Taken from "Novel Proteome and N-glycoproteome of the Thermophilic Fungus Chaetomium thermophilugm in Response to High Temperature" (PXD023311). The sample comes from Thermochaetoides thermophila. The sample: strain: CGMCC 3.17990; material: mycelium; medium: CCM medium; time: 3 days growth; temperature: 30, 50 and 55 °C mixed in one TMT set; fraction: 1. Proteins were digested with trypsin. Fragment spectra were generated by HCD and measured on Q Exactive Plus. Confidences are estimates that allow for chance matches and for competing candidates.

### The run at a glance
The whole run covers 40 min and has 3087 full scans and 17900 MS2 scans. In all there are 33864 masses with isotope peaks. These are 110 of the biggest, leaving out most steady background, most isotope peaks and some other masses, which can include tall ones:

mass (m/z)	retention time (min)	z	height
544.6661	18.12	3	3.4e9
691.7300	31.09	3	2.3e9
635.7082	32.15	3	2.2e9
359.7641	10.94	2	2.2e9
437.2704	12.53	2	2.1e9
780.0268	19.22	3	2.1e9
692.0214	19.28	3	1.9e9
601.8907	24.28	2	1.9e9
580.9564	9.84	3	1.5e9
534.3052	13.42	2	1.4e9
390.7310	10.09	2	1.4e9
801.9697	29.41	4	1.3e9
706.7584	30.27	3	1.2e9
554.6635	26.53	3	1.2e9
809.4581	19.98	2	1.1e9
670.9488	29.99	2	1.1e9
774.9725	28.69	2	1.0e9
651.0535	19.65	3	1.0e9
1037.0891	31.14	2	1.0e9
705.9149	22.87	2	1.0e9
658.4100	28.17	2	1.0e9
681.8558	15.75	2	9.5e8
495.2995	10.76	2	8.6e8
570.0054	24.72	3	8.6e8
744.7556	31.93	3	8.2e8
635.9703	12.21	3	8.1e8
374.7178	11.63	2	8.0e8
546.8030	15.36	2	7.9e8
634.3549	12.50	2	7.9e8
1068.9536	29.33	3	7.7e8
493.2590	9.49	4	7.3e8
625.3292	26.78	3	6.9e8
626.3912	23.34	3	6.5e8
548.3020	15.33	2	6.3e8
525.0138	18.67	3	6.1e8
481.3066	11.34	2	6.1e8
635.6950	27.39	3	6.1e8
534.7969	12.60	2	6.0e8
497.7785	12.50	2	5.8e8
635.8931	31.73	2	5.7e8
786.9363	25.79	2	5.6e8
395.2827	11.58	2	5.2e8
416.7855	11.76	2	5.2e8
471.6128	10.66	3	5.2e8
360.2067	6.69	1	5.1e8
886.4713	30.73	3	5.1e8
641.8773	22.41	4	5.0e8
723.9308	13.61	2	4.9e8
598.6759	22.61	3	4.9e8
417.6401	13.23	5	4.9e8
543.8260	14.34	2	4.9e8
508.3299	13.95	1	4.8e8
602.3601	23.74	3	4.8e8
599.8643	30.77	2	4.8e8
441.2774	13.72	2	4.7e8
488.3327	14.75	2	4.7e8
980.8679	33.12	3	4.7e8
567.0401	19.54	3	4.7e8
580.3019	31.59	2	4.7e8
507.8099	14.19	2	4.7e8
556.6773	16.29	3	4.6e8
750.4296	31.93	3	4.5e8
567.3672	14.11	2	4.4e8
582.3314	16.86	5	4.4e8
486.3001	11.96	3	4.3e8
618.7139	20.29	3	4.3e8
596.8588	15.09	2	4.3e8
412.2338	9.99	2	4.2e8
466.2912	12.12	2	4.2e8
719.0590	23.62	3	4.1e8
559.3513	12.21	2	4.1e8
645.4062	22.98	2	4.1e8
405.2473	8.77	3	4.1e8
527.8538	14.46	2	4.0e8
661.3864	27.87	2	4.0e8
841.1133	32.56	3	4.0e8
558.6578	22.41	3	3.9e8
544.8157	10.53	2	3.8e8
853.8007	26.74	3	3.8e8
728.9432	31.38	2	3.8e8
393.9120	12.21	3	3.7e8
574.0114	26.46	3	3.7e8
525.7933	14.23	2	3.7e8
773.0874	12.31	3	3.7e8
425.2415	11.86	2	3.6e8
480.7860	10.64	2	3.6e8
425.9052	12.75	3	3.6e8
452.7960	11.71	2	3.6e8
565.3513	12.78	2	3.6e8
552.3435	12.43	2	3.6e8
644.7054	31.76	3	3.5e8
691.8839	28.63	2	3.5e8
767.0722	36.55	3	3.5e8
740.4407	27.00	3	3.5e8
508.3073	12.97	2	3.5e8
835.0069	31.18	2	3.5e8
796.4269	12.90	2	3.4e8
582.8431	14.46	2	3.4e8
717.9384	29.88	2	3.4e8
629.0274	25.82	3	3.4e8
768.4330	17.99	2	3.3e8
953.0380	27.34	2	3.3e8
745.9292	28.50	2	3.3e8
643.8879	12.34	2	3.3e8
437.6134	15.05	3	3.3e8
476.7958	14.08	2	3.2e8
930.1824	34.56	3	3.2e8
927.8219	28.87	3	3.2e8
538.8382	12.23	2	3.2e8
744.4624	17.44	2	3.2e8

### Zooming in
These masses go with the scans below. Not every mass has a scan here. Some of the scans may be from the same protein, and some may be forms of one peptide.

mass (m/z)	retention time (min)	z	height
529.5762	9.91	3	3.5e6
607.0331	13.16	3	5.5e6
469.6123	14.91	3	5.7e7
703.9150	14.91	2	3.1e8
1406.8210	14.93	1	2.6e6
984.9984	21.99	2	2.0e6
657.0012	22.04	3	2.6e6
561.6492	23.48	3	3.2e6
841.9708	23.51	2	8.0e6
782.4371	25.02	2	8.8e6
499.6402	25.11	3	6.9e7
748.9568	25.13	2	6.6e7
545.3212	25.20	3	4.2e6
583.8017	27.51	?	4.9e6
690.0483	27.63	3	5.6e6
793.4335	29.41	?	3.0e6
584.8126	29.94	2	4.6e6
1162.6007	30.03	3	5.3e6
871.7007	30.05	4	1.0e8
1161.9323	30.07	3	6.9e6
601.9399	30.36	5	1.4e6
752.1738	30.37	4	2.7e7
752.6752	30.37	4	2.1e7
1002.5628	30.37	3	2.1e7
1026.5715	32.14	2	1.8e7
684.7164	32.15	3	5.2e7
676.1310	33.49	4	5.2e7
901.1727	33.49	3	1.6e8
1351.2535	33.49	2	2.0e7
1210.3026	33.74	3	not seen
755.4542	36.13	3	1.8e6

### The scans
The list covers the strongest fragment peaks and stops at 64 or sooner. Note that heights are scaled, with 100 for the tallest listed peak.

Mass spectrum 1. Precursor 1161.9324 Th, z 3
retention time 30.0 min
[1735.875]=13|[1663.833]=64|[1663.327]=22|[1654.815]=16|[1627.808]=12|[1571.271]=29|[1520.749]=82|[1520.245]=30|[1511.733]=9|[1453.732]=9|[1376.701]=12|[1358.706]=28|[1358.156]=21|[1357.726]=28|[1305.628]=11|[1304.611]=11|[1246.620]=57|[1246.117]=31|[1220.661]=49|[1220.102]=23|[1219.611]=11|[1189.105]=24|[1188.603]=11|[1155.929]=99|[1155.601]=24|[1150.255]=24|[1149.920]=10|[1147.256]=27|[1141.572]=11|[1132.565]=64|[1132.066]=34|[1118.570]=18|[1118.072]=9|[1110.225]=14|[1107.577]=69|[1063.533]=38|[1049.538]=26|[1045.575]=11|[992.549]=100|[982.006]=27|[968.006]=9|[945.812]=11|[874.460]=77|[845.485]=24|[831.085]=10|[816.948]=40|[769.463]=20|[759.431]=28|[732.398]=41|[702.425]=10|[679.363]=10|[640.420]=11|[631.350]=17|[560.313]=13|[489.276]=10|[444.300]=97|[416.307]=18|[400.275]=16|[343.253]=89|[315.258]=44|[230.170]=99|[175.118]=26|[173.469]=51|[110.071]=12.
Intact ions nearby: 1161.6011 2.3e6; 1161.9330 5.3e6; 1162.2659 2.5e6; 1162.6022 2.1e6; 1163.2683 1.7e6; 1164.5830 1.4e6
Sequences that fit:
1. (+229.16)-LTPVEFEK(+229.16)DDDTNYHIDFITAASNLR at M+1 [almost certain, 99%]
From: peptidylprolyl isomerase (CTHT_0030680, G0S447, Chaetomium thermophilum)
Fragment matches:
110.07,H immonium
175.12,y1
230.17,whole tag
315.26,a1
343.25,b1
416.31,a2
444.30,b2
489.28,y4
560.31,y5
631.35,y6
640.42,b4
679.36,y12²⁺
732.40,y7
759.43,b9²⁺
769.46,b5
816.95,b10²⁺
845.49,y8
874.46,b11²⁺
982.01,b13²⁺
992.55,y9
1045.58,b7
1063.53,b14²⁺
1107.58,y10
1132.07,b15²⁺
1132.57,b15²⁺ 13C
1155.60,precursor-H2O³⁺
1155.93,precursor-NH3³⁺
1188.60,b16²⁺
1189.11,b16²⁺ 13C
1219.61,y19²⁺
1220.10,y19²⁺ 13C
1220.66,y11
1246.12,b17²⁺
1246.62,b17²⁺ 13C
1357.73,y12
1453.73,b21-NH3²⁺
1511.73,y24-NH3²⁺
1520.25,y24²⁺
1520.75,y24²⁺ 13C
1735.88,y15

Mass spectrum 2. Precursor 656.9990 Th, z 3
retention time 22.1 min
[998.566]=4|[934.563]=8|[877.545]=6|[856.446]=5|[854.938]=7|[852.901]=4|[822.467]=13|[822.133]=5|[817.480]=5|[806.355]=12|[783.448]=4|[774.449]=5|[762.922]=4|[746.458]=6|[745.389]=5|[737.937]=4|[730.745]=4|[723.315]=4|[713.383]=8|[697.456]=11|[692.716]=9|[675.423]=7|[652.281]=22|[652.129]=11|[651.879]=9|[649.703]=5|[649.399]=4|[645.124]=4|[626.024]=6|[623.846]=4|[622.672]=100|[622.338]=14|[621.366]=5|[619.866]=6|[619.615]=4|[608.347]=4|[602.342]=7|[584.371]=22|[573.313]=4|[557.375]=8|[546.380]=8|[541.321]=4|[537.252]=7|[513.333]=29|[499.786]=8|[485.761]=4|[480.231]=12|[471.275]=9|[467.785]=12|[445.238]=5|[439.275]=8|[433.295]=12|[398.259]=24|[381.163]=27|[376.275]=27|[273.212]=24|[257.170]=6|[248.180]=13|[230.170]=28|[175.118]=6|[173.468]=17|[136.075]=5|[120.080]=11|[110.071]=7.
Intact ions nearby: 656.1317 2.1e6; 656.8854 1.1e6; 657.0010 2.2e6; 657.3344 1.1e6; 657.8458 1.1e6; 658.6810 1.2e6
Sequences that fit:
1. (+229.16)-C(+47.98)VGDATFGPM(+15.99)LAHK(+229.16) [highly likely, 90%]
From: Dihydrolipoamide dehydrogenase (CTHT_0048590, G0SB20, Chaetomium thermophilum)
Fragment matches:
110.07,H immonium
120.08,F immonium
230.17,whole tag
257.17,y2²⁺
376.28,y1
381.16,b1
439.28,y6-CH4SO²⁺
467.79,y7-CH4SO²⁺
471.28,y6²⁺
480.23,b2
499.79,y7²⁺
513.33,y2
537.25,b3
541.32,y8-CH4SO²⁺
573.31,y8²⁺
584.37,y3
623.85,y9²⁺
652.28,b4
697.46,y4
713.38,y12-CH4SO²⁺
723.32,b5
745.39,y12²⁺
806.36,b6-H2O
877.55,y6-CH4SO
934.56,y7-CH4SO
998.57,y7

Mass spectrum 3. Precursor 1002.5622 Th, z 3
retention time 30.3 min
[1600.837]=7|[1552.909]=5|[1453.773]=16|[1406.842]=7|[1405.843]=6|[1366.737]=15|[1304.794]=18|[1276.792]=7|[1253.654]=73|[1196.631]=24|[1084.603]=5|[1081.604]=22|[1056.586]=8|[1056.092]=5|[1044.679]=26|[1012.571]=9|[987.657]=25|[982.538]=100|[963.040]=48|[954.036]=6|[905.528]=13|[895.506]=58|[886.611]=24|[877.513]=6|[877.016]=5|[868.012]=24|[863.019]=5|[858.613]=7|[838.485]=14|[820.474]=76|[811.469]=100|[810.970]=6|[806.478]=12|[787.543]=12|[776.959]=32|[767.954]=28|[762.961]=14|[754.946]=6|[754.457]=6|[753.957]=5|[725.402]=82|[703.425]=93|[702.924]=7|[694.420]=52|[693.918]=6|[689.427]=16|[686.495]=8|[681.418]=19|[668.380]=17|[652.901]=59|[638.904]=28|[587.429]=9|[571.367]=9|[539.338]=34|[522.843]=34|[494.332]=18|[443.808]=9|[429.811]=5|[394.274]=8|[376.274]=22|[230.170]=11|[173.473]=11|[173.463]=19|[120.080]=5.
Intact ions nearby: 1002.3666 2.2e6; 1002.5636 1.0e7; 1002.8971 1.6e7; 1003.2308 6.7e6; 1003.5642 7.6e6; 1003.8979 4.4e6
Sequences that fit:
1. (+229.16)-K(+229.16)VTVTGPYTFSIGDVSGLGEYK(+229.16) [almost certain, 99%]
From: peptidylprolyl isomerase (CTHT_0030680, G0S447, Chaetomium thermophilum)
Fragment matches:
120.08,F immonium
230.17,whole tag
376.27,y1
394.27,b3²⁺
443.81,b4²⁺
494.33,b5²⁺
522.84,b6²⁺
539.34,y2
571.37,b7²⁺
587.43,b1
652.90,b8²⁺
668.38,y3
686.50,b2
694.42,b9-H2O²⁺
703.43,b9²⁺
725.40,y4
767.95,b10-H2O²⁺
776.96,b10²⁺
787.54,b3
811.47,b11-H2O²⁺
820.47,b11²⁺
838.49,y5
858.61,a4
868.01,b12-H2O²⁺
877.02,b12²⁺
877.51,b12²⁺ 13C
886.61,b4
895.51,y6
905.53,b13²⁺
954.04,b14-H2O²⁺
963.04,b14²⁺
982.54,y7
987.66,b5
1012.57,b15²⁺
1044.68,b6
1056.09,b16²⁺
1056.59,b16²⁺ 13C
1081.60,y8
1084.60,b17²⁺
1196.63,y9
1253.65,y10
1276.79,a8
1304.79,b8
1366.74,y11
1405.84,b9
1406.84,b9 13C
1453.77,y12
1552.91,b10
1600.84,y13

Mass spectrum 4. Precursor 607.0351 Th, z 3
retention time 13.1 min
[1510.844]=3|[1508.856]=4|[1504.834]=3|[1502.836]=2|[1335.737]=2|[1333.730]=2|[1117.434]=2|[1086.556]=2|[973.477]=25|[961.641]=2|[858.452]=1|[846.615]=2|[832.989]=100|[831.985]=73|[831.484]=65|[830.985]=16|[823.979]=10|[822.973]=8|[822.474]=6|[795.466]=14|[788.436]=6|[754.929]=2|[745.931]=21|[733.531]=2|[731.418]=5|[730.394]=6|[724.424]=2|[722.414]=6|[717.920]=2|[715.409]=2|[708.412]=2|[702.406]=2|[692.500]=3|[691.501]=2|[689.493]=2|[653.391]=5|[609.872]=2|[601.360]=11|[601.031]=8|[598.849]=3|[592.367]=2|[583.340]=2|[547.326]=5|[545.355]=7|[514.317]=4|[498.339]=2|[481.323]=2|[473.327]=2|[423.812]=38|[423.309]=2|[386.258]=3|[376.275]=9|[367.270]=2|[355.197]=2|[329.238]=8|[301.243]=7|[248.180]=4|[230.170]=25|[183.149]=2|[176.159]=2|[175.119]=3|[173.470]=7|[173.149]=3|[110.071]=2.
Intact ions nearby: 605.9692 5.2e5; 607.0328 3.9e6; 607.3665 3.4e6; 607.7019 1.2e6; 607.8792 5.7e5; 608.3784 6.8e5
Sequences that fit:
1. (+229.16)-VGQSEQDLK(+229.16)K(+229.16) [almost certain, 99%]
From: Dihydrolipoamide dehydrogenase (CTHT_0048590, G0SB20, Chaetomium thermophilum)
Fragment matches:
230.17,whole tag
301.24,a1
329.24,b1
367.27,y2²⁺
376.28,y1
386.26,b2
423.81,y3²⁺
481.32,y4²⁺
514.32,b3
545.36,y5²⁺
583.34,b4-H2O
601.03,precursor-H2O³⁺
601.36,precursor-H2O³⁺ 13C
609.87,y6²⁺
653.39,y7²⁺
708.41,y8-H2O²⁺
722.41,b9²⁺
730.39,b5
733.53,y2
745.93,y9²⁺
846.62,y3
858.45,b6
961.64,y4
973.48,b7
1086.56,b8

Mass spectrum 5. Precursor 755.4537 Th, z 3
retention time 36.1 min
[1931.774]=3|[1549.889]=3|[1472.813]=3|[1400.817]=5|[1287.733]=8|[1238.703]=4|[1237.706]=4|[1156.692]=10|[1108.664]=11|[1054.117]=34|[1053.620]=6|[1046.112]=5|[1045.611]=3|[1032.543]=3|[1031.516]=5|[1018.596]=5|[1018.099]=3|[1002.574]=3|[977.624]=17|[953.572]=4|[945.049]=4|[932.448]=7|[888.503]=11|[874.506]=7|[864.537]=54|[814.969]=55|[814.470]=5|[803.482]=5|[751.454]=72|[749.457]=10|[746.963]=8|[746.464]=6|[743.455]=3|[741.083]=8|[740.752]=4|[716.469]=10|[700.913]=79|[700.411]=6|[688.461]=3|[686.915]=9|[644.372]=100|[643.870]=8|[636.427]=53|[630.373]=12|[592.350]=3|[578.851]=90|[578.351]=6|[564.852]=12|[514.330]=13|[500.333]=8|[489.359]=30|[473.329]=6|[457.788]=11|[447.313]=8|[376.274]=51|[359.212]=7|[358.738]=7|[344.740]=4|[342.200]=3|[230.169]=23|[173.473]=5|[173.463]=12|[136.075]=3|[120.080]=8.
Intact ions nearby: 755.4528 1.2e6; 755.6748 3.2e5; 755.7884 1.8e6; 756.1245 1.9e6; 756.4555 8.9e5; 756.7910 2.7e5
Sequences that fit:
1. (+229.16)-EK(+229.16)PTLEMLLDFLK(+229.16) [almost certain, 99%]
From: peptidylprolyl isomerase (CTHT_0030680, G0S447, Chaetomium thermophilum)
Fragment matches:
120.08,F immonium
230.17,whole tag
342.20,int LLD
358.74,b2²⁺
359.21,b1
376.27,y1
457.79,b4²⁺
489.36,y2
514.33,b5²⁺
578.85,b6²⁺
636.43,y3
644.37,b7²⁺
700.91,b8²⁺
716.47,b2
749.46,precursor-H2O³⁺
751.45,y4
814.97,b10²⁺
864.54,y5
888.50,b11²⁺
945.05,b12²⁺
953.57,y12²⁺
977.62,y6
1108.66,y7
1156.69,b6
1237.71,y8
1238.70,y8 13C
1287.73,b7
1400.82,b8

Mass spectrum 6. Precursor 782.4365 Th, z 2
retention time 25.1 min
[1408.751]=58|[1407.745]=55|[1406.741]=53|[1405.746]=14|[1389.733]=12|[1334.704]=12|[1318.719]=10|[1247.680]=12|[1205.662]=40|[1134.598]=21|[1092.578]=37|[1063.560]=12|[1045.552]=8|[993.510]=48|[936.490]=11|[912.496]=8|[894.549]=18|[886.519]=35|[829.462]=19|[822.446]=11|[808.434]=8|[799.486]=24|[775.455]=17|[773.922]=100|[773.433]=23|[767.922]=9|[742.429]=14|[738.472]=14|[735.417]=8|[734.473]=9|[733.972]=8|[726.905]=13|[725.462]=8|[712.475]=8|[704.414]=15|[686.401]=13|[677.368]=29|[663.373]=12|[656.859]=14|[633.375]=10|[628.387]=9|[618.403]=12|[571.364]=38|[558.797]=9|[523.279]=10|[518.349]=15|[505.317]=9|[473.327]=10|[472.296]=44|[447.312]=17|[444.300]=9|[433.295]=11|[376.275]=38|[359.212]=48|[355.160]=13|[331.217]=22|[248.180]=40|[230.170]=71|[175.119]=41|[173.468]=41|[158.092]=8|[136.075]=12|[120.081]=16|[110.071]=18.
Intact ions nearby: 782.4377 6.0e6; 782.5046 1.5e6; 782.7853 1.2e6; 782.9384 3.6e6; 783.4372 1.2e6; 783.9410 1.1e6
Sequences that fit:
1. (+229.16)-ASIYSANTPAALR [less likely, 35%]
From: Kinetochore protein NDC80 (CTHT_0043700, G0S8W8, Chaetomium thermophilum), if the peptide is right
Fragment matches:
136.08,Y immonium
158.09,y1-NH3
175.12,y1
230.17,whole tag
473.33,a3
523.28,y10-H2O²⁺
628.39,y6
742.43,y7
773.43,precursor-H2O²⁺
773.92,precursor-NH3²⁺
822.45,b6
936.49,b7
1045.55,y10-H2O
1063.56,y10
1134.60,b9
1389.73,b12

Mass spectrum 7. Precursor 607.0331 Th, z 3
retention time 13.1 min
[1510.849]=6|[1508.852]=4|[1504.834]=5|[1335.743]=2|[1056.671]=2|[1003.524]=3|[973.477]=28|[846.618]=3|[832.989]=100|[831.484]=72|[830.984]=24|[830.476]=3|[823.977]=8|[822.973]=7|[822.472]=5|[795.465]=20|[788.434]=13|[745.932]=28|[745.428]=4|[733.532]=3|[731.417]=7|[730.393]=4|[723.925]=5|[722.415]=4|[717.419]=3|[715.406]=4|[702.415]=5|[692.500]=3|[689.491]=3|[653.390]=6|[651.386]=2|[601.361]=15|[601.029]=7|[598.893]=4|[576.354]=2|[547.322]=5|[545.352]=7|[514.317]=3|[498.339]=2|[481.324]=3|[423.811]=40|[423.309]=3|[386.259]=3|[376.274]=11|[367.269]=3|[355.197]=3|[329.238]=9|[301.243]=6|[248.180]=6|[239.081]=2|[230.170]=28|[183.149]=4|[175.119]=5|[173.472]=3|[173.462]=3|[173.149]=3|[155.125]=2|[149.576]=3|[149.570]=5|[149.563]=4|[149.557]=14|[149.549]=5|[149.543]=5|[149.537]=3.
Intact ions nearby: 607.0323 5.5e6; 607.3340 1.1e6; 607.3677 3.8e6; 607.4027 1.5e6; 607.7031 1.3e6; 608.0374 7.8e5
Same precursor as scan 4 and at about the same time. Recurring here: scan 4's y2, y2²⁺, y3, y3²⁺, y4²⁺, y5²⁺, y7²⁺ and y9²⁺.
Sequences that fit:
1. (+229.16)-VGQSEQDLK(+229.16)K(+229.16) [almost certain, 99%]
From: Dihydrolipoamide dehydrogenase (CTHT_0048590, G0SB20, Chaetomium thermophilum)
Fragment matches:
230.17,whole tag
301.24,a1
329.24,b1
367.27,y2²⁺
376.27,y1
386.26,b2
423.81,y3²⁺
481.32,y4²⁺
514.32,b3
545.35,y5²⁺
601.03,precursor-H2O³⁺
601.36,precursor-H2O³⁺ 13C
653.39,y7²⁺
717.42,y8²⁺
722.42,b9²⁺
730.39,b5
733.53,y2
745.93,y9²⁺
846.62,y3
973.48,b7

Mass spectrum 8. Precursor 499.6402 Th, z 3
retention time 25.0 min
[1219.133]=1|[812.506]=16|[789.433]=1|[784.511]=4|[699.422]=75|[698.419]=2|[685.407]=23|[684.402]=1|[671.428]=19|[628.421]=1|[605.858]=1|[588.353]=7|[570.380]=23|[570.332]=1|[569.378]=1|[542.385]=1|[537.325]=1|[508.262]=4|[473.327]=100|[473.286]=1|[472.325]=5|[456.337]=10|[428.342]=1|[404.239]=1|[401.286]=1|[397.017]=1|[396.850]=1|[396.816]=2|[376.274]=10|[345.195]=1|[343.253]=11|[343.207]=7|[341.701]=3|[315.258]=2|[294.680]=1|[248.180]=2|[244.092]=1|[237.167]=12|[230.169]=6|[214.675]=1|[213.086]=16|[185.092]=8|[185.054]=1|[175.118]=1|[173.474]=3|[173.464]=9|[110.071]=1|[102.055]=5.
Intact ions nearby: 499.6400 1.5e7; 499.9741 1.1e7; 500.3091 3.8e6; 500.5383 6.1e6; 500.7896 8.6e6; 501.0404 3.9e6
Sequences that fit:
1. (+229.16)-LINELPDPK(+229.16) [almost certain, 99%]
From: peptidylprolyl isomerase (CTHT_0030680, G0S447, Chaetomium thermophilum)
Fragment matches:
102.06,E immonium
185.09,int PD-CO
213.09,int PD
230.17,whole tag
237.17,y2²⁺
244.09,int NE
294.68,y3²⁺
315.26,a1
343.21,y4²⁺
343.25,b1
376.27,y1
428.34,a2
456.34,b2
473.33,y2
542.39,a3
570.38,b3
588.35,y3
671.43,a4
685.41,y4
699.42,b4
784.51,a5
812.51,b5

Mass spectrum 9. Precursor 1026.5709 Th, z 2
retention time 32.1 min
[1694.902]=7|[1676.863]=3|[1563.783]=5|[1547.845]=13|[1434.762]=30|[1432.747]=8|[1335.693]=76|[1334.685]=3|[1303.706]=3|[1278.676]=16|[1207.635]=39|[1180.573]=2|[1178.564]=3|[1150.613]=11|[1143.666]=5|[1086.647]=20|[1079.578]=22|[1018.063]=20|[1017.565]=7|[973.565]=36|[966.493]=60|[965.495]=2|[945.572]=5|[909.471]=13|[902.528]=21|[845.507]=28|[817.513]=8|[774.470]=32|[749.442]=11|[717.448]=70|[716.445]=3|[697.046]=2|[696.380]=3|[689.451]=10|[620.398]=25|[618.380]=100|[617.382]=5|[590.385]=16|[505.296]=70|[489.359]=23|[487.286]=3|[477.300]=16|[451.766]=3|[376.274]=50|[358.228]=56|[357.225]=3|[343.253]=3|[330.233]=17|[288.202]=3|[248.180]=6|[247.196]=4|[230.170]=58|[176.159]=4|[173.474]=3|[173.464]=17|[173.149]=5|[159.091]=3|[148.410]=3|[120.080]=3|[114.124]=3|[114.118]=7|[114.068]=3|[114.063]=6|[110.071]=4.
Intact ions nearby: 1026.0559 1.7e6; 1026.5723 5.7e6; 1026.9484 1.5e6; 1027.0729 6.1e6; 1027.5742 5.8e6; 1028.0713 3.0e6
Sequences that fit:
1. (+229.16)-QFLVGAGAIGC(+57.02)EMLK(+229.16) [almost certain, 99%]
From: peptidylprolyl isomerase (CTHT_0030680, G0S447, Chaetomium thermophilum)
Fragment matches:
120.08,F immonium
230.17,whole tag
330.23,a1
358.23,b1
376.27,y1
477.30,a2
487.29,b2-H2O
489.36,y2
505.30,b2
590.39,a3
618.38,b3
620.40,y3
689.45,a4
717.45,b4
749.44,y4
774.47,b5
817.51,a6
845.51,b6
902.53,b7
909.47,y5
945.57,a8
966.49,y6
973.57,b8
1017.57,precursor-H2O²⁺
1018.06,precursor-NH3²⁺
1079.58,y7
1086.65,b9
1143.67,b10
1150.61,y8
1207.64,y9
1278.68,y10
1303.71,b11
1335.69,y11
1432.75,b12
1434.76,y12
1547.85,y13
1563.78,b13
1676.86,b14
1694.90,y14

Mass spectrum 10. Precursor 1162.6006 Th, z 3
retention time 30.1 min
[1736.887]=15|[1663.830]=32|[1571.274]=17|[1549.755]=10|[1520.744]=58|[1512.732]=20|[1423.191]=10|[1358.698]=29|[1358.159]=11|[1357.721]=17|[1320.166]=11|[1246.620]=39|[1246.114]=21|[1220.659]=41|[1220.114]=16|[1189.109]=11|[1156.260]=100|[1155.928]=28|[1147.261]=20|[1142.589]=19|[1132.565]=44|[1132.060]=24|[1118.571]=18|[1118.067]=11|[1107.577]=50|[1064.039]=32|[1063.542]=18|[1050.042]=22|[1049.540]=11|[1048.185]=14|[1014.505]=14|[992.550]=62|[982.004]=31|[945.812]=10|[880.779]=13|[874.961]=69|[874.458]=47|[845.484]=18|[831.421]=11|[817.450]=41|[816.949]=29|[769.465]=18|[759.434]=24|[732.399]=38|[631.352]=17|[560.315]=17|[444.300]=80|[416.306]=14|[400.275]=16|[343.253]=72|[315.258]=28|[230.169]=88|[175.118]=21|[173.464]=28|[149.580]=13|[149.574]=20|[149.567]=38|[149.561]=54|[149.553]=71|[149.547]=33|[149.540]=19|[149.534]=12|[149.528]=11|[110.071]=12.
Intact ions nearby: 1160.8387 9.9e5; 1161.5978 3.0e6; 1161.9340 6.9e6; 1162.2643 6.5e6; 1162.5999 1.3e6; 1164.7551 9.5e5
Sequences that fit:
1. (+229.16)-LTPVEFEK(+229.16)DDDTNYHIDFITAASNLR at M+3 [highly likely, 90%]
2. (+229.16)-LTPVEFEK(+229.16)DDDTN(+0.98)YHIDFITAASNLR at M+2 [less likely, 5%]
The 1 Da shift has two readings: isotope or deamidation.
From: peptidylprolyl isomerase (CTHT_0030680, G0S447, Chaetomium thermophilum)
Fragment matches, taking the likeliest candidate:
110.07,H immonium
175.12,y1
230.17,whole tag
315.26,a1
343.25,b1
416.31,a2
444.30,b2
560.32,y5
631.35,y6
732.40,y7
759.43,b9²⁺
769.47,b5
816.95,b10²⁺
817.45,b10²⁺ 13C
845.48,y8
874.46,b11²⁺
874.96,b11²⁺ 13C
982.00,b13²⁺
992.55,y9
1063.54,b14²⁺
1064.04,b14²⁺ 13C
1107.58,y10
1132.06,b15²⁺
1132.57,b15²⁺ 13C
1155.93,precursor-NH3³⁺
1156.26,precursor-NH3³⁺ 13C
1220.66,y11
1246.11,b17²⁺
1246.62,b17²⁺ 13C
1357.72,y12

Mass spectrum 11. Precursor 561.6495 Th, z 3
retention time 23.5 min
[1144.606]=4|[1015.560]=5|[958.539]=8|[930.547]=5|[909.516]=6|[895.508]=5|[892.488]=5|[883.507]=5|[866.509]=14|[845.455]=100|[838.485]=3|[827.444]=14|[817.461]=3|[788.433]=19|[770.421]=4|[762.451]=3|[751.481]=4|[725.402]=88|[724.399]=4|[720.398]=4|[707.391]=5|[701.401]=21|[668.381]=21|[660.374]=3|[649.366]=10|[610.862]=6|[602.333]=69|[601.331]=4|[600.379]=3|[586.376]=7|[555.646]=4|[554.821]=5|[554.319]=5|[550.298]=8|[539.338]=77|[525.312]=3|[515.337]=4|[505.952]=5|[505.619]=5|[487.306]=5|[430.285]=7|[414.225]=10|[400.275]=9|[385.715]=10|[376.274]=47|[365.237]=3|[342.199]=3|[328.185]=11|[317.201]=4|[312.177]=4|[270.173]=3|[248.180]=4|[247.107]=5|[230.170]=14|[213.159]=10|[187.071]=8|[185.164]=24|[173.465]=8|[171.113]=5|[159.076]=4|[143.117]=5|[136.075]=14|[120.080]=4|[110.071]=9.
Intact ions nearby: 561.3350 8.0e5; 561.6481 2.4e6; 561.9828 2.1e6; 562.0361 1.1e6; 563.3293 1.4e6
Compared with scan 3, the neutral mass is about 1322.74 Da lighter. The peaks in common include that scan's y1, y2, y3, y4, y5 and y6.
Sequences that fit:
1. (+229.16)-SIGDVSGLGEYK(+229.16) [almost certain, 99%]
From: peptidylprolyl isomerase (CTHT_0030680, G0S447, Chaetomium thermophilum)
Fragment matches:
136.08,Y immonium
143.12,int IG-CO
159.08,int GE-CO
171.11,int IG
187.07,int GE
230.17,whole tag
270.17,y2²⁺
317.20,b1
376.27,y1
430.29,b2
487.31,b3
539.34,y2
555.65,precursor-H2O³⁺
602.33,b4
668.38,y3
701.40,b5
707.39,y4-H2O
725.40,y4
770.42,b6-H2O
788.43,b6
817.46,a7
827.44,b7-H2O
838.49,y5
845.46,b7
895.51,y6
930.55,a8
958.54,b8
1015.56,b9
1144.61,b10

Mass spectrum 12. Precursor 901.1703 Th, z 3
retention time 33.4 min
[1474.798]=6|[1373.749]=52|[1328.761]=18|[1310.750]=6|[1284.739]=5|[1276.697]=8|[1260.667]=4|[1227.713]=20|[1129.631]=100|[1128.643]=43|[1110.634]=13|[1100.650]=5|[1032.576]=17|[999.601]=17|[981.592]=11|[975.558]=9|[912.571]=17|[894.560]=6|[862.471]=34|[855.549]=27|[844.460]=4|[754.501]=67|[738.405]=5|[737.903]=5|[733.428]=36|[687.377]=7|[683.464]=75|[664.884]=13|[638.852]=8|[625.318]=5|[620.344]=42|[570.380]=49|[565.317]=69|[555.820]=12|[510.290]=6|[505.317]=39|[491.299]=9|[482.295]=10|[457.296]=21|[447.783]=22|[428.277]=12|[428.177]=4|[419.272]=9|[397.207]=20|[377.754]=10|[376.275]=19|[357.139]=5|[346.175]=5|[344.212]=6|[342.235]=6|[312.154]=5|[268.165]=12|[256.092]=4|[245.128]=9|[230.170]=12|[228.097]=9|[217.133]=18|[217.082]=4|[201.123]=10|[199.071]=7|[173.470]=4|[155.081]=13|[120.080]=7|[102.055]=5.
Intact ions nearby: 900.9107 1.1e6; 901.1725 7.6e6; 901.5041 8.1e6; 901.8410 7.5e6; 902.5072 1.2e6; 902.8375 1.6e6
Sequences that fit:
1. (+229.16)-NILIATGSEVTPFPGLEIDEK(+229.16) [almost certain, 99%]
From: Dihydrolipoamide dehydrogenase (CTHT_0048590, G0SB20, Chaetomium thermophilum)
Fragment matches:
102.06,E immonium
120.08,F immonium
155.08,int PG
199.07,int SE-H2O
201.12,int VT
217.08,int SE
217.13,int PF-CO
230.17,whole tag
245.13,int PF
268.17,int PGL
344.21,b1
346.18,int TPF
376.28,y1
397.21,int PGLE
457.30,b2
505.32,y2
510.29,int PGLEI
565.32,y8²⁺
570.38,b3
620.34,y3
625.32,int PGLEID
638.85,y9²⁺
683.46,b4
687.38,y10²⁺
733.43,y4
737.90,y11²⁺
738.41,y11²⁺ 13C
754.50,b5
844.46,y5-H2O
855.55,b6
862.47,y5
894.56,b7-H2O
912.57,b7
975.56,y6
981.59,b8-H2O
999.60,b8
1032.58,y7
1100.65,a9
1110.63,b9-H2O
1128.64,b9
1129.63,y8
1227.71,b10
1276.70,y9
1310.75,b11-H2O
1328.76,b11
1373.75,y10
1474.80,y11

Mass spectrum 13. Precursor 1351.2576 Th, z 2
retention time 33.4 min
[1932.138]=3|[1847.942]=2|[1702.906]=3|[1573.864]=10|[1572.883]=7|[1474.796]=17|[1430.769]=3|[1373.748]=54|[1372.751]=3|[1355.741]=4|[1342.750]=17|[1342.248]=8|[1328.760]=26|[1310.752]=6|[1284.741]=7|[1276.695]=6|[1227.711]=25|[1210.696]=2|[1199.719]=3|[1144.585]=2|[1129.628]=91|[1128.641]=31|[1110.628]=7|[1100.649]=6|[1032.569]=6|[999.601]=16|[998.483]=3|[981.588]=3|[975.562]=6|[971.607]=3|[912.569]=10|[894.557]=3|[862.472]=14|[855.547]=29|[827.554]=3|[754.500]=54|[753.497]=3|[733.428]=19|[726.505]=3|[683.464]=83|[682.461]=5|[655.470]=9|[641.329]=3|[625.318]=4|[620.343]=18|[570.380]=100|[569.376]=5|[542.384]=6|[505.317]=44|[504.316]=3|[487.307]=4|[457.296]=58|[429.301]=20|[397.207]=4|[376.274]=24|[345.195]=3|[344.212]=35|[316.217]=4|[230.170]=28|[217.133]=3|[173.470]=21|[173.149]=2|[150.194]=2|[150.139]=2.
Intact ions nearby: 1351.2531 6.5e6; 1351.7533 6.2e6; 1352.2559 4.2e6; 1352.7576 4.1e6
The same neutral mass as scan 12, at another charge and at about the same time. Recurring here: scan 12's y4, y5, y6, y7, y8, y9, y10 and y11.
Sequences that fit:
1. (+229.16)-NILIATGSEVTPFPGLEIDEK(+229.16) [almost certain, 99%]
From: Dihydrolipoamide dehydrogenase (CTHT_0048590, G0SB20, Chaetomium thermophilum)
Fragment matches:
230.17,whole tag
316.22,a1
344.21,b1
376.27,y1
397.21,int PGLE
429.30,a2
457.30,b2
487.31,y2-H2O
505.32,y2
542.38,a3
570.38,b3
620.34,y3
625.32,int PGLEID
641.33,int PFPGLE
655.47,a4
683.46,b4
726.51,a5
733.43,y4
754.50,b5
827.55,a6
855.55,b6
862.47,y5
894.56,b7-H2O
912.57,b7
971.61,a8
975.56,y6
981.59,b8-H2O
999.60,b8
1032.57,y7
1100.65,a9
1110.63,b9-H2O
1128.64,b9
1129.63,y8
1199.72,a10
1210.70,b10-NH3
1227.71,b10
1276.70,y9
1310.75,b11-H2O
1328.76,b11
1342.25,precursor-H2O²⁺
1342.75,precursor-NH3²⁺
1355.74,y10-H2O
1373.75,y10
1474.80,y11
1572.88,b13
1573.86,y12
1702.91,y13

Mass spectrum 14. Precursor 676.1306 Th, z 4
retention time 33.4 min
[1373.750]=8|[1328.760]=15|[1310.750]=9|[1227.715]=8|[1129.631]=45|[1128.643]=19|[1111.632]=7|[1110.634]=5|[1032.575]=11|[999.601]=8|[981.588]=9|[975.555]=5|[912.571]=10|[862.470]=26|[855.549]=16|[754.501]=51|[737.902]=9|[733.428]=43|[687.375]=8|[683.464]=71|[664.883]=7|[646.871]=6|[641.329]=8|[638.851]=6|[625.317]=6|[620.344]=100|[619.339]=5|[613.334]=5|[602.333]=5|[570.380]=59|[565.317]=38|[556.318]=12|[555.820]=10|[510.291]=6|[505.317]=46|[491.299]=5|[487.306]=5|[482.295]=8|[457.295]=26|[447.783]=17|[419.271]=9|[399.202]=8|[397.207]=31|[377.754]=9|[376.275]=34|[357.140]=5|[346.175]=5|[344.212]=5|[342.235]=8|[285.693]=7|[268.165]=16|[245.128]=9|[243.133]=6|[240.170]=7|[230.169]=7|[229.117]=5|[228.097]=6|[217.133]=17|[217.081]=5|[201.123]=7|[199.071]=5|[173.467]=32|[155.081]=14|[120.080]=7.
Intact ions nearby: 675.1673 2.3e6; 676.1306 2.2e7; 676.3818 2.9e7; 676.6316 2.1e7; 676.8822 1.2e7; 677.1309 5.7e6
Same neutral mass as scan 12, in a different charge state and at about the same time. The peaks in common include that scan's y6, y7, y8, y8²⁺, y9²⁺, y10, y10²⁺ and y11²⁺.
Sequences that fit:
1. (+229.16)-NILIATGSEVTPFPGLEIDEK(+229.16) [almost certain, 99%]
From: Dihydrolipoamide dehydrogenase (CTHT_0048590, G0SB20, Chaetomium thermophilum)
Fragment matches:
120.08,F immonium
155.08,int PG
199.07,int SE-H2O
201.12,int VT
217.08,int SE
217.13,int PF-CO
229.12,int EV
230.17,whole tag
243.13,int LE
245.13,int PF
268.17,int PGL
344.21,b1
346.18,int TPF
376.28,y1
397.21,int PGLE
399.20,int PFPG
457.30,b2
487.31,y2-H2O
505.32,y2
510.29,int PGLEI
565.32,y8²⁺
570.38,b3
602.33,y3-H2O
620.34,y3
625.32,int PGLEID
638.85,y9²⁺
641.33,int PFPGLE
683.46,b4
687.38,y10²⁺
733.43,y4
737.90,y11²⁺
754.50,b5
855.55,b6
862.47,y5
912.57,b7
975.56,y6
981.59,b8-H2O
999.60,b8
1032.58,y7
1110.63,b9-H2O
1128.64,b9
1129.63,y8
1227.72,b10
1310.75,b11-H2O
1328.76,b11
1373.75,y10

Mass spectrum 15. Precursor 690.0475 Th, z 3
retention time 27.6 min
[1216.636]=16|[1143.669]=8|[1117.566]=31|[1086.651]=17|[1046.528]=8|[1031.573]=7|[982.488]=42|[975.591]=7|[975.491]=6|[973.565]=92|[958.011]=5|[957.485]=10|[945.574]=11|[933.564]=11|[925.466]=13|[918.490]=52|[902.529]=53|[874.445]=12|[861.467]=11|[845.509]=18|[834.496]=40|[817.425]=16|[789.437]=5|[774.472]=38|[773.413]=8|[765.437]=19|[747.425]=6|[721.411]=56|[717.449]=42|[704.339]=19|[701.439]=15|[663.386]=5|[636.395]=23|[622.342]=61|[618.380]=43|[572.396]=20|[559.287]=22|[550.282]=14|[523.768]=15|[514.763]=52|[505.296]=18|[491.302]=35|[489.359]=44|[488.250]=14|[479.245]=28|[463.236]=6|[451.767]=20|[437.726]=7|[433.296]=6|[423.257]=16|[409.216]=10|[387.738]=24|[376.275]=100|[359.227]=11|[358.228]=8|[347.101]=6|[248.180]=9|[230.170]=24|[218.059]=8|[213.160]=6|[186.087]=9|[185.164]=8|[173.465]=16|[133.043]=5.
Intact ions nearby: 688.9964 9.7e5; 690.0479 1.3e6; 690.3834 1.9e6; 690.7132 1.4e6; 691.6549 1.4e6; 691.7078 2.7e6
Compared with scan 9, this peptide measures about 15.99 Da heavier. Shared peaks include that scan's b5, b6, b7, b8, b9, b10, y1 and y2. Moved by the same mass: scan 9's y3 to 636.40, y4 to 765.44, y5 to 925.47, y6 to 982.49.
Sequences that fit:
1. (+229.16)-QFLVGAGAIGC(+57.02)EM(+15.99)LK(+229.16) [almost certain, 99%]
From: peptidylprolyl isomerase (CTHT_0030680, G0S447, Chaetomium thermophilum)
Fragment matches:
133.04,C(cam) immonium
185.16,int LV-CO
186.09,int GAG
213.16,int LV
218.06,int GC(+57.02)
230.17,whole tag
347.10,int GC(+57.02)E
358.23,b1
376.28,y1
463.24,y5²⁺
489.36,y2
505.30,b2
572.40,y3-CH4SO
618.38,b3
636.40,y3
701.44,y4-CH4SO
717.45,b4
747.43,y4-H2O
765.44,y4
773.41,y13-H2O²⁺
774.47,b5
845.51,b6
861.47,y5-CH4SO
902.53,b7
918.49,y6-CH4SO
925.47,y5
945.57,a8
973.57,b8
982.49,y6
1031.57,y7-CH4SO
1086.65,b9
1143.67,b10

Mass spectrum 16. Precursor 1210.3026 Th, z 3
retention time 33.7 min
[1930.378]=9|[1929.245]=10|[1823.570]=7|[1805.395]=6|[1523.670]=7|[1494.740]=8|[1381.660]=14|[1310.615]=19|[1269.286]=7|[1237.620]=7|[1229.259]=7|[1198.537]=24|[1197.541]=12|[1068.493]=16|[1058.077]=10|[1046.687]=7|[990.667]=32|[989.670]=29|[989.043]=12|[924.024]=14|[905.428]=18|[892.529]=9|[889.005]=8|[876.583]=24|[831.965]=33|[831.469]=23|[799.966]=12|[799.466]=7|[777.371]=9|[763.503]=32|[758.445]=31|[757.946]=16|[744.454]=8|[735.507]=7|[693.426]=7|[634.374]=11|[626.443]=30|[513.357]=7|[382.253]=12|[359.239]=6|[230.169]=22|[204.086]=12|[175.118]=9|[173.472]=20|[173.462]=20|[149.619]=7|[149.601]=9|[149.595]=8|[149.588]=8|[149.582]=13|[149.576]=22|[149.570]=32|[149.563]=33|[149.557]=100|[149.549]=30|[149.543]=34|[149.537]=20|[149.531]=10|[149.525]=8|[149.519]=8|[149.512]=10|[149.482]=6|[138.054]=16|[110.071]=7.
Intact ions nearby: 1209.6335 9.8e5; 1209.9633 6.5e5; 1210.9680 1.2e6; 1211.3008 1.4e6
Sequences that fit:
1. (+229.16)-LLGIHIIGPNAGEM(+15.99)IAEGTLALEYGASSEDIAR at M+2 [almost certain, 99%]
From: Dihydrolipoamide dehydrogenase (CTHT_0048590, G0SB20, Chaetomium thermophilum)
Fragment matches:
110.07,H immonium
175.12,y1
230.17,whole tag
359.24,y3
382.25,b5²⁺
513.36,b3
626.44,b4
693.43,b12²⁺
735.51,a5
757.95,b13²⁺
758.45,b13²⁺ 13C
763.50,b5
777.37,y7
831.47,b14²⁺
831.97,b14²⁺ 13C
876.58,b6
905.43,y9
989.67,b7
990.67,b7 13C
1046.69,b8
1058.08,b19-H2O²⁺
1068.49,y10
1197.54,y11
1198.54,y11 13C
1310.62,y12
1381.66,y13
1494.74,y14

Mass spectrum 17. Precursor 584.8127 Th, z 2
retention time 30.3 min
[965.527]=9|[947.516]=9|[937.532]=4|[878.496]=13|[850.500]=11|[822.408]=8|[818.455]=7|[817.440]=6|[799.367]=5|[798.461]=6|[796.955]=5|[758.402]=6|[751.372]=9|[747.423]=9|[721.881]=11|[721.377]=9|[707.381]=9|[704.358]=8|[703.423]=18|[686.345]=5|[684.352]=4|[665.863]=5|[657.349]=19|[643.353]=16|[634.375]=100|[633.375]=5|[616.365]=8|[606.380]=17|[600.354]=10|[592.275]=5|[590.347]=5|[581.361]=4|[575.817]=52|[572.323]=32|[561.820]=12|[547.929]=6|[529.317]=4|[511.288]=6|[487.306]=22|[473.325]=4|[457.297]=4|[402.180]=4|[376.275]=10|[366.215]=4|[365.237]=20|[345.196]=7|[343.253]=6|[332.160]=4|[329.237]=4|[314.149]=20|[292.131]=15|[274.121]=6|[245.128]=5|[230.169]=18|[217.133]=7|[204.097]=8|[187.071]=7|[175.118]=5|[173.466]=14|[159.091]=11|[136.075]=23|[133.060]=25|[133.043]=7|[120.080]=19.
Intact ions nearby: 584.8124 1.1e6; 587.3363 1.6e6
Sequences that fit:
1. (+229.16)-VGTFPFSAN [almost certain, 99%]
From: Dihydrolipoamide dehydrogenase (CTHT_0048590, G0SB20, Chaetomium thermophilum)
Fragment matches:
120.08,F immonium
133.06,y1
187.07,y2-NH3
204.10,y2
230.17,whole tag
314.15,int PFS-H2O
329.24,b1
332.16,int PFS
487.31,b3
606.38,a4
616.37,b4-H2O
634.38,b4
850.50,a6
878.50,b6
937.53,a7
947.52,b7-H2O
965.53,b7

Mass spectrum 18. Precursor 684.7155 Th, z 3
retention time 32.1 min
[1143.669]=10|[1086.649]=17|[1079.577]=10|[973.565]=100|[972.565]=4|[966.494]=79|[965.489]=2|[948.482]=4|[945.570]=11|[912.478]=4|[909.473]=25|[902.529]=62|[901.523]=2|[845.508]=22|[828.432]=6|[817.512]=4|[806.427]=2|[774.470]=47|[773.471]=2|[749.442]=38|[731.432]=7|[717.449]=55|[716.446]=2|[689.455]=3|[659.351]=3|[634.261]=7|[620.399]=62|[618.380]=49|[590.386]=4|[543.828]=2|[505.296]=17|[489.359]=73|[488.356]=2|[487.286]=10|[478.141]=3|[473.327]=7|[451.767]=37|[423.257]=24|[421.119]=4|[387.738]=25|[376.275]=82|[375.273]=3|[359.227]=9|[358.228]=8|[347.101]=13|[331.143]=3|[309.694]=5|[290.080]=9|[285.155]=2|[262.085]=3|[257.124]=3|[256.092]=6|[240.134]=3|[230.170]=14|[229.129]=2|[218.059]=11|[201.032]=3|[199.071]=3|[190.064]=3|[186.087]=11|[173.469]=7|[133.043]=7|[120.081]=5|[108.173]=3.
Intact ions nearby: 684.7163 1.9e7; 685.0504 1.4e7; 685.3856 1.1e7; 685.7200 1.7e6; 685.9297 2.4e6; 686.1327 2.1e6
Same neutral mass as scan 9, in a different charge state and at about the same time. Recurring here: scan 9's b10, y1, y2, y3, y4, y5, y6 and y7.
Sequences that fit:
1. (+229.16)-QFLVGAGAIGC(+57.02)EMLK(+229.16) [almost certain, 99%]
From: peptidylprolyl isomerase (CTHT_0030680, G0S447, Chaetomium thermophilum)
Fragment matches:
120.08,F immonium
133.04,C(cam) immonium
186.09,int GAG
190.06,int GC(+57.02)-CO
218.06,int GC(+57.02)
230.17,whole tag
257.12,int GAGA
262.09,int C(+57.02)E-CO
285.16,int VGAG
290.08,int C(+57.02)E
331.14,int IGC(+57.02)
347.10,int GC(+57.02)E
358.23,b1
376.28,y1
421.12,int C(+57.02)EM
478.14,int GC(+57.02)EM
487.29,b2-H2O
489.36,y2
505.30,b2
590.39,a3
618.38,b3
620.40,y3
659.35,y11-H2O²⁺
689.46,a4
717.45,b4
731.43,y4-H2O
749.44,y4
774.47,b5
817.51,a6
845.51,b6
902.53,b7
909.47,y5
945.57,a8
948.48,y6-H2O
966.49,y6
973.57,b8
1079.58,y7
1086.65,b9
1143.67,b10

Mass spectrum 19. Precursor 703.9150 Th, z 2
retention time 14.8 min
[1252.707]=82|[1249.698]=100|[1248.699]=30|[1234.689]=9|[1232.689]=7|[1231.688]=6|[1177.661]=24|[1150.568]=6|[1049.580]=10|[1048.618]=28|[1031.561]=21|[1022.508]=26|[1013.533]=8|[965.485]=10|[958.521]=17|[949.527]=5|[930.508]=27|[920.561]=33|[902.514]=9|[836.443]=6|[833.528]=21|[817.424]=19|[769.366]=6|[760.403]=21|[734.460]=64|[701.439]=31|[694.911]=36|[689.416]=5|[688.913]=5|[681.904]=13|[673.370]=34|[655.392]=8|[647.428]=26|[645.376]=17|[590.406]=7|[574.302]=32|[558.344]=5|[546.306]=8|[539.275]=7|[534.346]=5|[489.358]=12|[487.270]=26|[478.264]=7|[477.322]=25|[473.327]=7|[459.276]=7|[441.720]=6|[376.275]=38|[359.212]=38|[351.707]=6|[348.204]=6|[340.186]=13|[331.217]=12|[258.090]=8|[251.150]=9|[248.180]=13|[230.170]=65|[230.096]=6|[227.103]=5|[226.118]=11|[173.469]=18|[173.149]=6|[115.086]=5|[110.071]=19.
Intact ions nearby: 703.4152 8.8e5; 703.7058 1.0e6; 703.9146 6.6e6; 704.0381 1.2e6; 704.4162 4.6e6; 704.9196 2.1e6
Sequences that fit:
1. (+229.16)-EQSVSGLTK(+229.16) [almost certain, 99%]
From: Dihydrolipoamide dehydrogenase (CTHT_0048590, G0SB20, Chaetomium thermophilum)
Fragment matches:
230.17,whole tag
331.22,a1
359.21,b1
376.28,y1
459.28,a2
477.32,y2
487.27,b2
546.31,a3
574.30,b3
590.41,y3
645.38,a4
647.43,y4
673.37,b4
694.91,precursor-H2O²⁺
734.46,y5
760.40,b5
817.42,b6
833.53,y6
902.51,a7
920.56,y7
930.51,b7
1031.56,b8
1048.62,y8

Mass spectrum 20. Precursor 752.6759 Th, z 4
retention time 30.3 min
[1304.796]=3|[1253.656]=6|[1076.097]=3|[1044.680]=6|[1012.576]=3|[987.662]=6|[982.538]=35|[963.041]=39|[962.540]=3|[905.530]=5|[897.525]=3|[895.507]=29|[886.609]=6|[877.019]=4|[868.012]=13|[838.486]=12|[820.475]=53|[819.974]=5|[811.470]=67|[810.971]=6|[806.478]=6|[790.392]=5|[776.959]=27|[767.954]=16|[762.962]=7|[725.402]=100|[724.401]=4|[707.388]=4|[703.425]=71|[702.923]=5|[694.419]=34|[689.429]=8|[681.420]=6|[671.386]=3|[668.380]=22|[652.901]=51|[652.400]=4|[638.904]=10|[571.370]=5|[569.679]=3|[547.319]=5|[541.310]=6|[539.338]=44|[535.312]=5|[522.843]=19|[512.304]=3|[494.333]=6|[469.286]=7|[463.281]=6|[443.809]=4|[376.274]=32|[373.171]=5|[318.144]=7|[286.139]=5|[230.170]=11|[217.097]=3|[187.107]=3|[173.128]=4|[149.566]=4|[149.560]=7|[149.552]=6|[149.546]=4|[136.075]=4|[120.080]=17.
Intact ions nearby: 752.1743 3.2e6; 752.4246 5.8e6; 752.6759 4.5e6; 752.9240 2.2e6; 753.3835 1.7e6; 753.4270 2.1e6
Sequences that fit:
1. (+229.16)-K(+229.16)VTVTGPYTFSIGDVSGLGEYK(+229.16) at M+2 [almost certain, 99%]
From: peptidylprolyl isomerase (CTHT_0030680, G0S447, Chaetomium thermophilum)
Fragment matches:
120.08,F immonium
136.08,Y immonium
187.11,int VS
230.17,whole tag
286.14,int IGD
318.14,int GPY
373.17,int SIGD
376.27,y1
443.81,b4²⁺
494.33,b5²⁺
522.84,b6²⁺
539.34,y2
541.31,y8²⁺
571.37,b7²⁺
652.90,b8²⁺
668.38,y3
694.42,b9-H2O²⁺
703.43,b9²⁺
707.39,y4-H2O
725.40,y4
767.95,b10-H2O²⁺
776.96,b10²⁺
811.47,b11-H2O²⁺
820.48,b11²⁺
838.49,y5
868.01,b12-H2O²⁺
877.02,b12²⁺
886.61,b4
895.51,y6
905.53,b13²⁺
963.04,b14²⁺
982.54,y7
987.66,b5
1012.58,b15²⁺
1044.68,b6
1076.10,b17-NH3²⁺
1253.66,y10
1304.80,b8

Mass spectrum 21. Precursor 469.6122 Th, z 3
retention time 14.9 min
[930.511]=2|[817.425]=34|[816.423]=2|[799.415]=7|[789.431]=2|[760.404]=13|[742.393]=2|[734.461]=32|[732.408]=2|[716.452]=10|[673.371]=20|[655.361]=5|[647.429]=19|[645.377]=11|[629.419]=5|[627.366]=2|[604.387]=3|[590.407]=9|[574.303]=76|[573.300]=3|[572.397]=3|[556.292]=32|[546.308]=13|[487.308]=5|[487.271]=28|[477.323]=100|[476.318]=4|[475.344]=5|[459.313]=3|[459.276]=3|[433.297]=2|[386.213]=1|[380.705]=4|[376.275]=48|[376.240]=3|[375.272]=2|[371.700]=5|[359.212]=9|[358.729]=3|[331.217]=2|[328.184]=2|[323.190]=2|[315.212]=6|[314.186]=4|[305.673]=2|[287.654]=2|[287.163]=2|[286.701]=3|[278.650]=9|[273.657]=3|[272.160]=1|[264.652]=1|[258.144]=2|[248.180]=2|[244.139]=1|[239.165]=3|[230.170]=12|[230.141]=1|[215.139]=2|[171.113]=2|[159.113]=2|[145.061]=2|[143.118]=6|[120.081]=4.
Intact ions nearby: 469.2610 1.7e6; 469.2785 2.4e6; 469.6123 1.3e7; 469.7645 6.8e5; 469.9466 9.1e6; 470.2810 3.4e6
Same neutral mass as scan 19, at another charge and at about the same time. Shared peaks include that scan's b5, b6, b7, y1, y2, y3, y4 and y5.
Sequences that fit:
1. (+229.16)-EQSVSGLTK(+229.16) [almost certain, 99%]
From: Dihydrolipoamide dehydrogenase (CTHT_0048590, G0SB20, Chaetomium thermophilum)
Fragment matches:
143.12,int GL-CO
145.06,int SG
171.11,int GL
215.14,int LT
230.17,whole tag
239.17,y2²⁺
258.14,int SGL
272.16,int GLT
286.70,y3-H2O²⁺
315.21,y4-H2O²⁺
331.22,a1
358.73,y5-H2O²⁺
359.21,b1
376.28,y1
459.28,a2
459.31,y2-H2O
477.32,y2
487.27,b2
546.31,a3
556.29,b3-H2O
572.40,y3-H2O
574.30,b3
590.41,y3
629.42,y4-H2O
645.38,a4
647.43,y4
655.36,b4-H2O
673.37,b4
716.45,y5-H2O
732.41,a5
734.46,y5
742.39,b5-H2O
760.40,b5
789.43,a6
799.42,b6-H2O
817.43,b6
930.51,b7

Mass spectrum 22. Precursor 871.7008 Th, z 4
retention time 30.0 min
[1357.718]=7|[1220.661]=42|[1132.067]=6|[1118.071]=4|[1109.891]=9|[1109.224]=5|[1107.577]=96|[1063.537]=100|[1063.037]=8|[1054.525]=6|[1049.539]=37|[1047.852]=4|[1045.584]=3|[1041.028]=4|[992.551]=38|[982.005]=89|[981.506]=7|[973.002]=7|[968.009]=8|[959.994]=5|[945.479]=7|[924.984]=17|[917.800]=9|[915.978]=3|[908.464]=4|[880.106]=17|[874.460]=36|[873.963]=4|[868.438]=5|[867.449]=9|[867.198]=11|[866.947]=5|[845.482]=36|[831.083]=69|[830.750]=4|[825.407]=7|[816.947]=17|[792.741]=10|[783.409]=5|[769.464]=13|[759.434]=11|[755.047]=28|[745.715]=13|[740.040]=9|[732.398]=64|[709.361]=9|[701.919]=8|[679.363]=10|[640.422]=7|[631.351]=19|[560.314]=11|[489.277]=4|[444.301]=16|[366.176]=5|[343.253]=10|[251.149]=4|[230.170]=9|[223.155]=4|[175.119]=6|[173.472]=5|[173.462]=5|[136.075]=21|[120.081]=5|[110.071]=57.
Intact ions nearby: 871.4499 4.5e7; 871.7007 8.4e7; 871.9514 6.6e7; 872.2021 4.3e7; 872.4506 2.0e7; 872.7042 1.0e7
Sequences that fit:
1. (+229.16)-LTPVEFEK(+229.16)DDDTNYHIDFITAASNLR at M+1 [almost certain, 99%]
From: peptidylprolyl isomerase (CTHT_0030680, G0S447, Chaetomium thermophilum)
Fragment matches:
110.07,H immonium
120.08,F immonium
136.08,Y immonium
175.12,y1
223.16,int HI-CO
230.17,whole tag
251.15,int HI
343.25,b1
366.18,int HID
444.30,b2
489.28,y4
560.31,y5
631.35,y6
640.42,b4
679.36,y12²⁺
701.92,b8²⁺
732.40,y7
755.05,b15³⁺
759.43,b9²⁺
769.46,b5
792.74,b16³⁺
816.95,b10²⁺
831.08,b17³⁺
845.48,y8
866.95,precursor-H2O⁴⁺
867.20,precursor-NH3⁴⁺
867.45,precursor-NH3⁴⁺ 13C
868.44,y15²⁺
874.46,b11²⁺
880.11,b18³⁺
915.98,b12-H2O²⁺
917.80,b19³⁺
924.98,b12²⁺
973.00,b13-H2O²⁺
982.01,b13²⁺
992.55,y9
1045.58,b7
1054.53,b14-H2O²⁺
1063.54,b14²⁺
1107.58,y10
1132.07,b15²⁺
1220.66,y11
1357.72,y12

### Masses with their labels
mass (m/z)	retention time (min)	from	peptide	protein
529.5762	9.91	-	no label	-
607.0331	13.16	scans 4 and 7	(+229.16)-VGQSEQDLK(+229.16)K(+229.16)	CTHT_0048590
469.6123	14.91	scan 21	(+229.16)-EQSVSGLTK(+229.16)	CTHT_0048590
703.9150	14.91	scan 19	(+229.16)-EQSVSGLTK(+229.16)	CTHT_0048590
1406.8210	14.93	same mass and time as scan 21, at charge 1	(+229.16)-EQSVSGLTK(+229.16)	CTHT_0048590
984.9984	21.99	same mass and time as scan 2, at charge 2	(+229.16)-C(+47.98)VGDATFGPM(+15.99)LAHK(+229.16)	CTHT_0048590
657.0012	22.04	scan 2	(+229.16)-C(+47.98)VGDATFGPM(+15.99)LAHK(+229.16)	CTHT_0048590
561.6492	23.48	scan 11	(+229.16)-SIGDVSGLGEYK(+229.16)	peptidylprolyl isomerase (G0S447)
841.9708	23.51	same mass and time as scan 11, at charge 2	(+229.16)-SIGDVSGLGEYK(+229.16)	peptidylprolyl isomerase (G0S447)
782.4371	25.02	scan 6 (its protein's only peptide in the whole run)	(+229.16)-ASIYSANTPAALR (only a guess)	Kinetochore protein NDC80 (G0S8W8), if the peptide is right (rests on one peptide)
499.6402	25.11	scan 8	(+229.16)-LINELPDPK(+229.16)	peptidylprolyl isomerase (G0S447)
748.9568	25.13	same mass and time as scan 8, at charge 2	(+229.16)-LINELPDPK(+229.16)	peptidylprolyl isomerase (G0S447)
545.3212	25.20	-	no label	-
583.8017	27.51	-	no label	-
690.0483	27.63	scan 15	(+229.16)-QFLVGAGAIGC(+57.02)EM(+15.99)LK(+229.16)	peptidylprolyl isomerase (G0S447)
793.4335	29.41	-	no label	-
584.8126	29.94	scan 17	(+229.16)-VGTFPFSAN	CTHT_0048590
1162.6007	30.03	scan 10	(+229.16)-LTPVEFEK(+229.16)DDDTNYHIDFITAASNLR at M+3	peptidylprolyl isomerase (G0S447)
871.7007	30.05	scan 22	(+229.16)-LTPVEFEK(+229.16)DDDTNYHIDFITAASNLR at M+1	peptidylprolyl isomerase (G0S447)
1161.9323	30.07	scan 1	(+229.16)-LTPVEFEK(+229.16)DDDTNYHIDFITAASNLR at M+1	peptidylprolyl isomerase (G0S447)
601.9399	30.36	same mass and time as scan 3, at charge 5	(+229.16)-K(+229.16)VTVTGPYTFSIGDVSGLGEYK(+229.16)	peptidylprolyl isomerase (G0S447)
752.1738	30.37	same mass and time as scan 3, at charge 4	(+229.16)-K(+229.16)VTVTGPYTFSIGDVSGLGEYK(+229.16)	peptidylprolyl isomerase (G0S447)
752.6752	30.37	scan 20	(+229.16)-K(+229.16)VTVTGPYTFSIGDVSGLGEYK(+229.16) at M+2	peptidylprolyl isomerase (G0S447)
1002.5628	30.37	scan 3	(+229.16)-K(+229.16)VTVTGPYTFSIGDVSGLGEYK(+229.16)	peptidylprolyl isomerase (G0S447)
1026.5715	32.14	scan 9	(+229.16)-QFLVGAGAIGC(+57.02)EMLK(+229.16)	peptidylprolyl isomerase (G0S447)
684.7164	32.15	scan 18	(+229.16)-QFLVGAGAIGC(+57.02)EMLK(+229.16)	peptidylprolyl isomerase (G0S447)
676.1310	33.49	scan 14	(+229.16)-NILIATGSEVTPFPGLEIDEK(+229.16)	CTHT_0048590
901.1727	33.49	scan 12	(+229.16)-NILIATGSEVTPFPGLEIDEK(+229.16)	CTHT_0048590
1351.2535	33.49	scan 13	(+229.16)-NILIATGSEVTPFPGLEIDEK(+229.16)	CTHT_0048590
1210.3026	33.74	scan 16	(+229.16)-LLGIHIIGPNAGEM(+15.99)IAEGTLALEYGASSEDIAR at M+2	CTHT_0048590
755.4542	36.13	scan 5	(+229.16)-EK(+229.16)PTLEMLLDFLK(+229.16)	peptidylprolyl isomerase (G0S447)

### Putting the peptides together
- Scans 1, 3, 5, 8, 9, 10, 11, 15, 18, 20 and 22: 6 peptides of peptidylprolyl isomerase (CTHT_0030680, G0S447, Chaetomium thermophilum). These scans cover residues 390-411, 591-605, 805-817, 954-962 and 969-994 of its 1181 residues.
- Scans 2, 4, 7, 12, 13, 14, 16, 17, 19 and 21: 6 peptides of Dihydrolipoamide dehydrogenase (CTHT_0048590, G0SB20, Chaetomium thermophilum). These scans cover residues 125-133, 175-195, 348-361, 398-407, 414-422 and 446-478 of its 504 residues.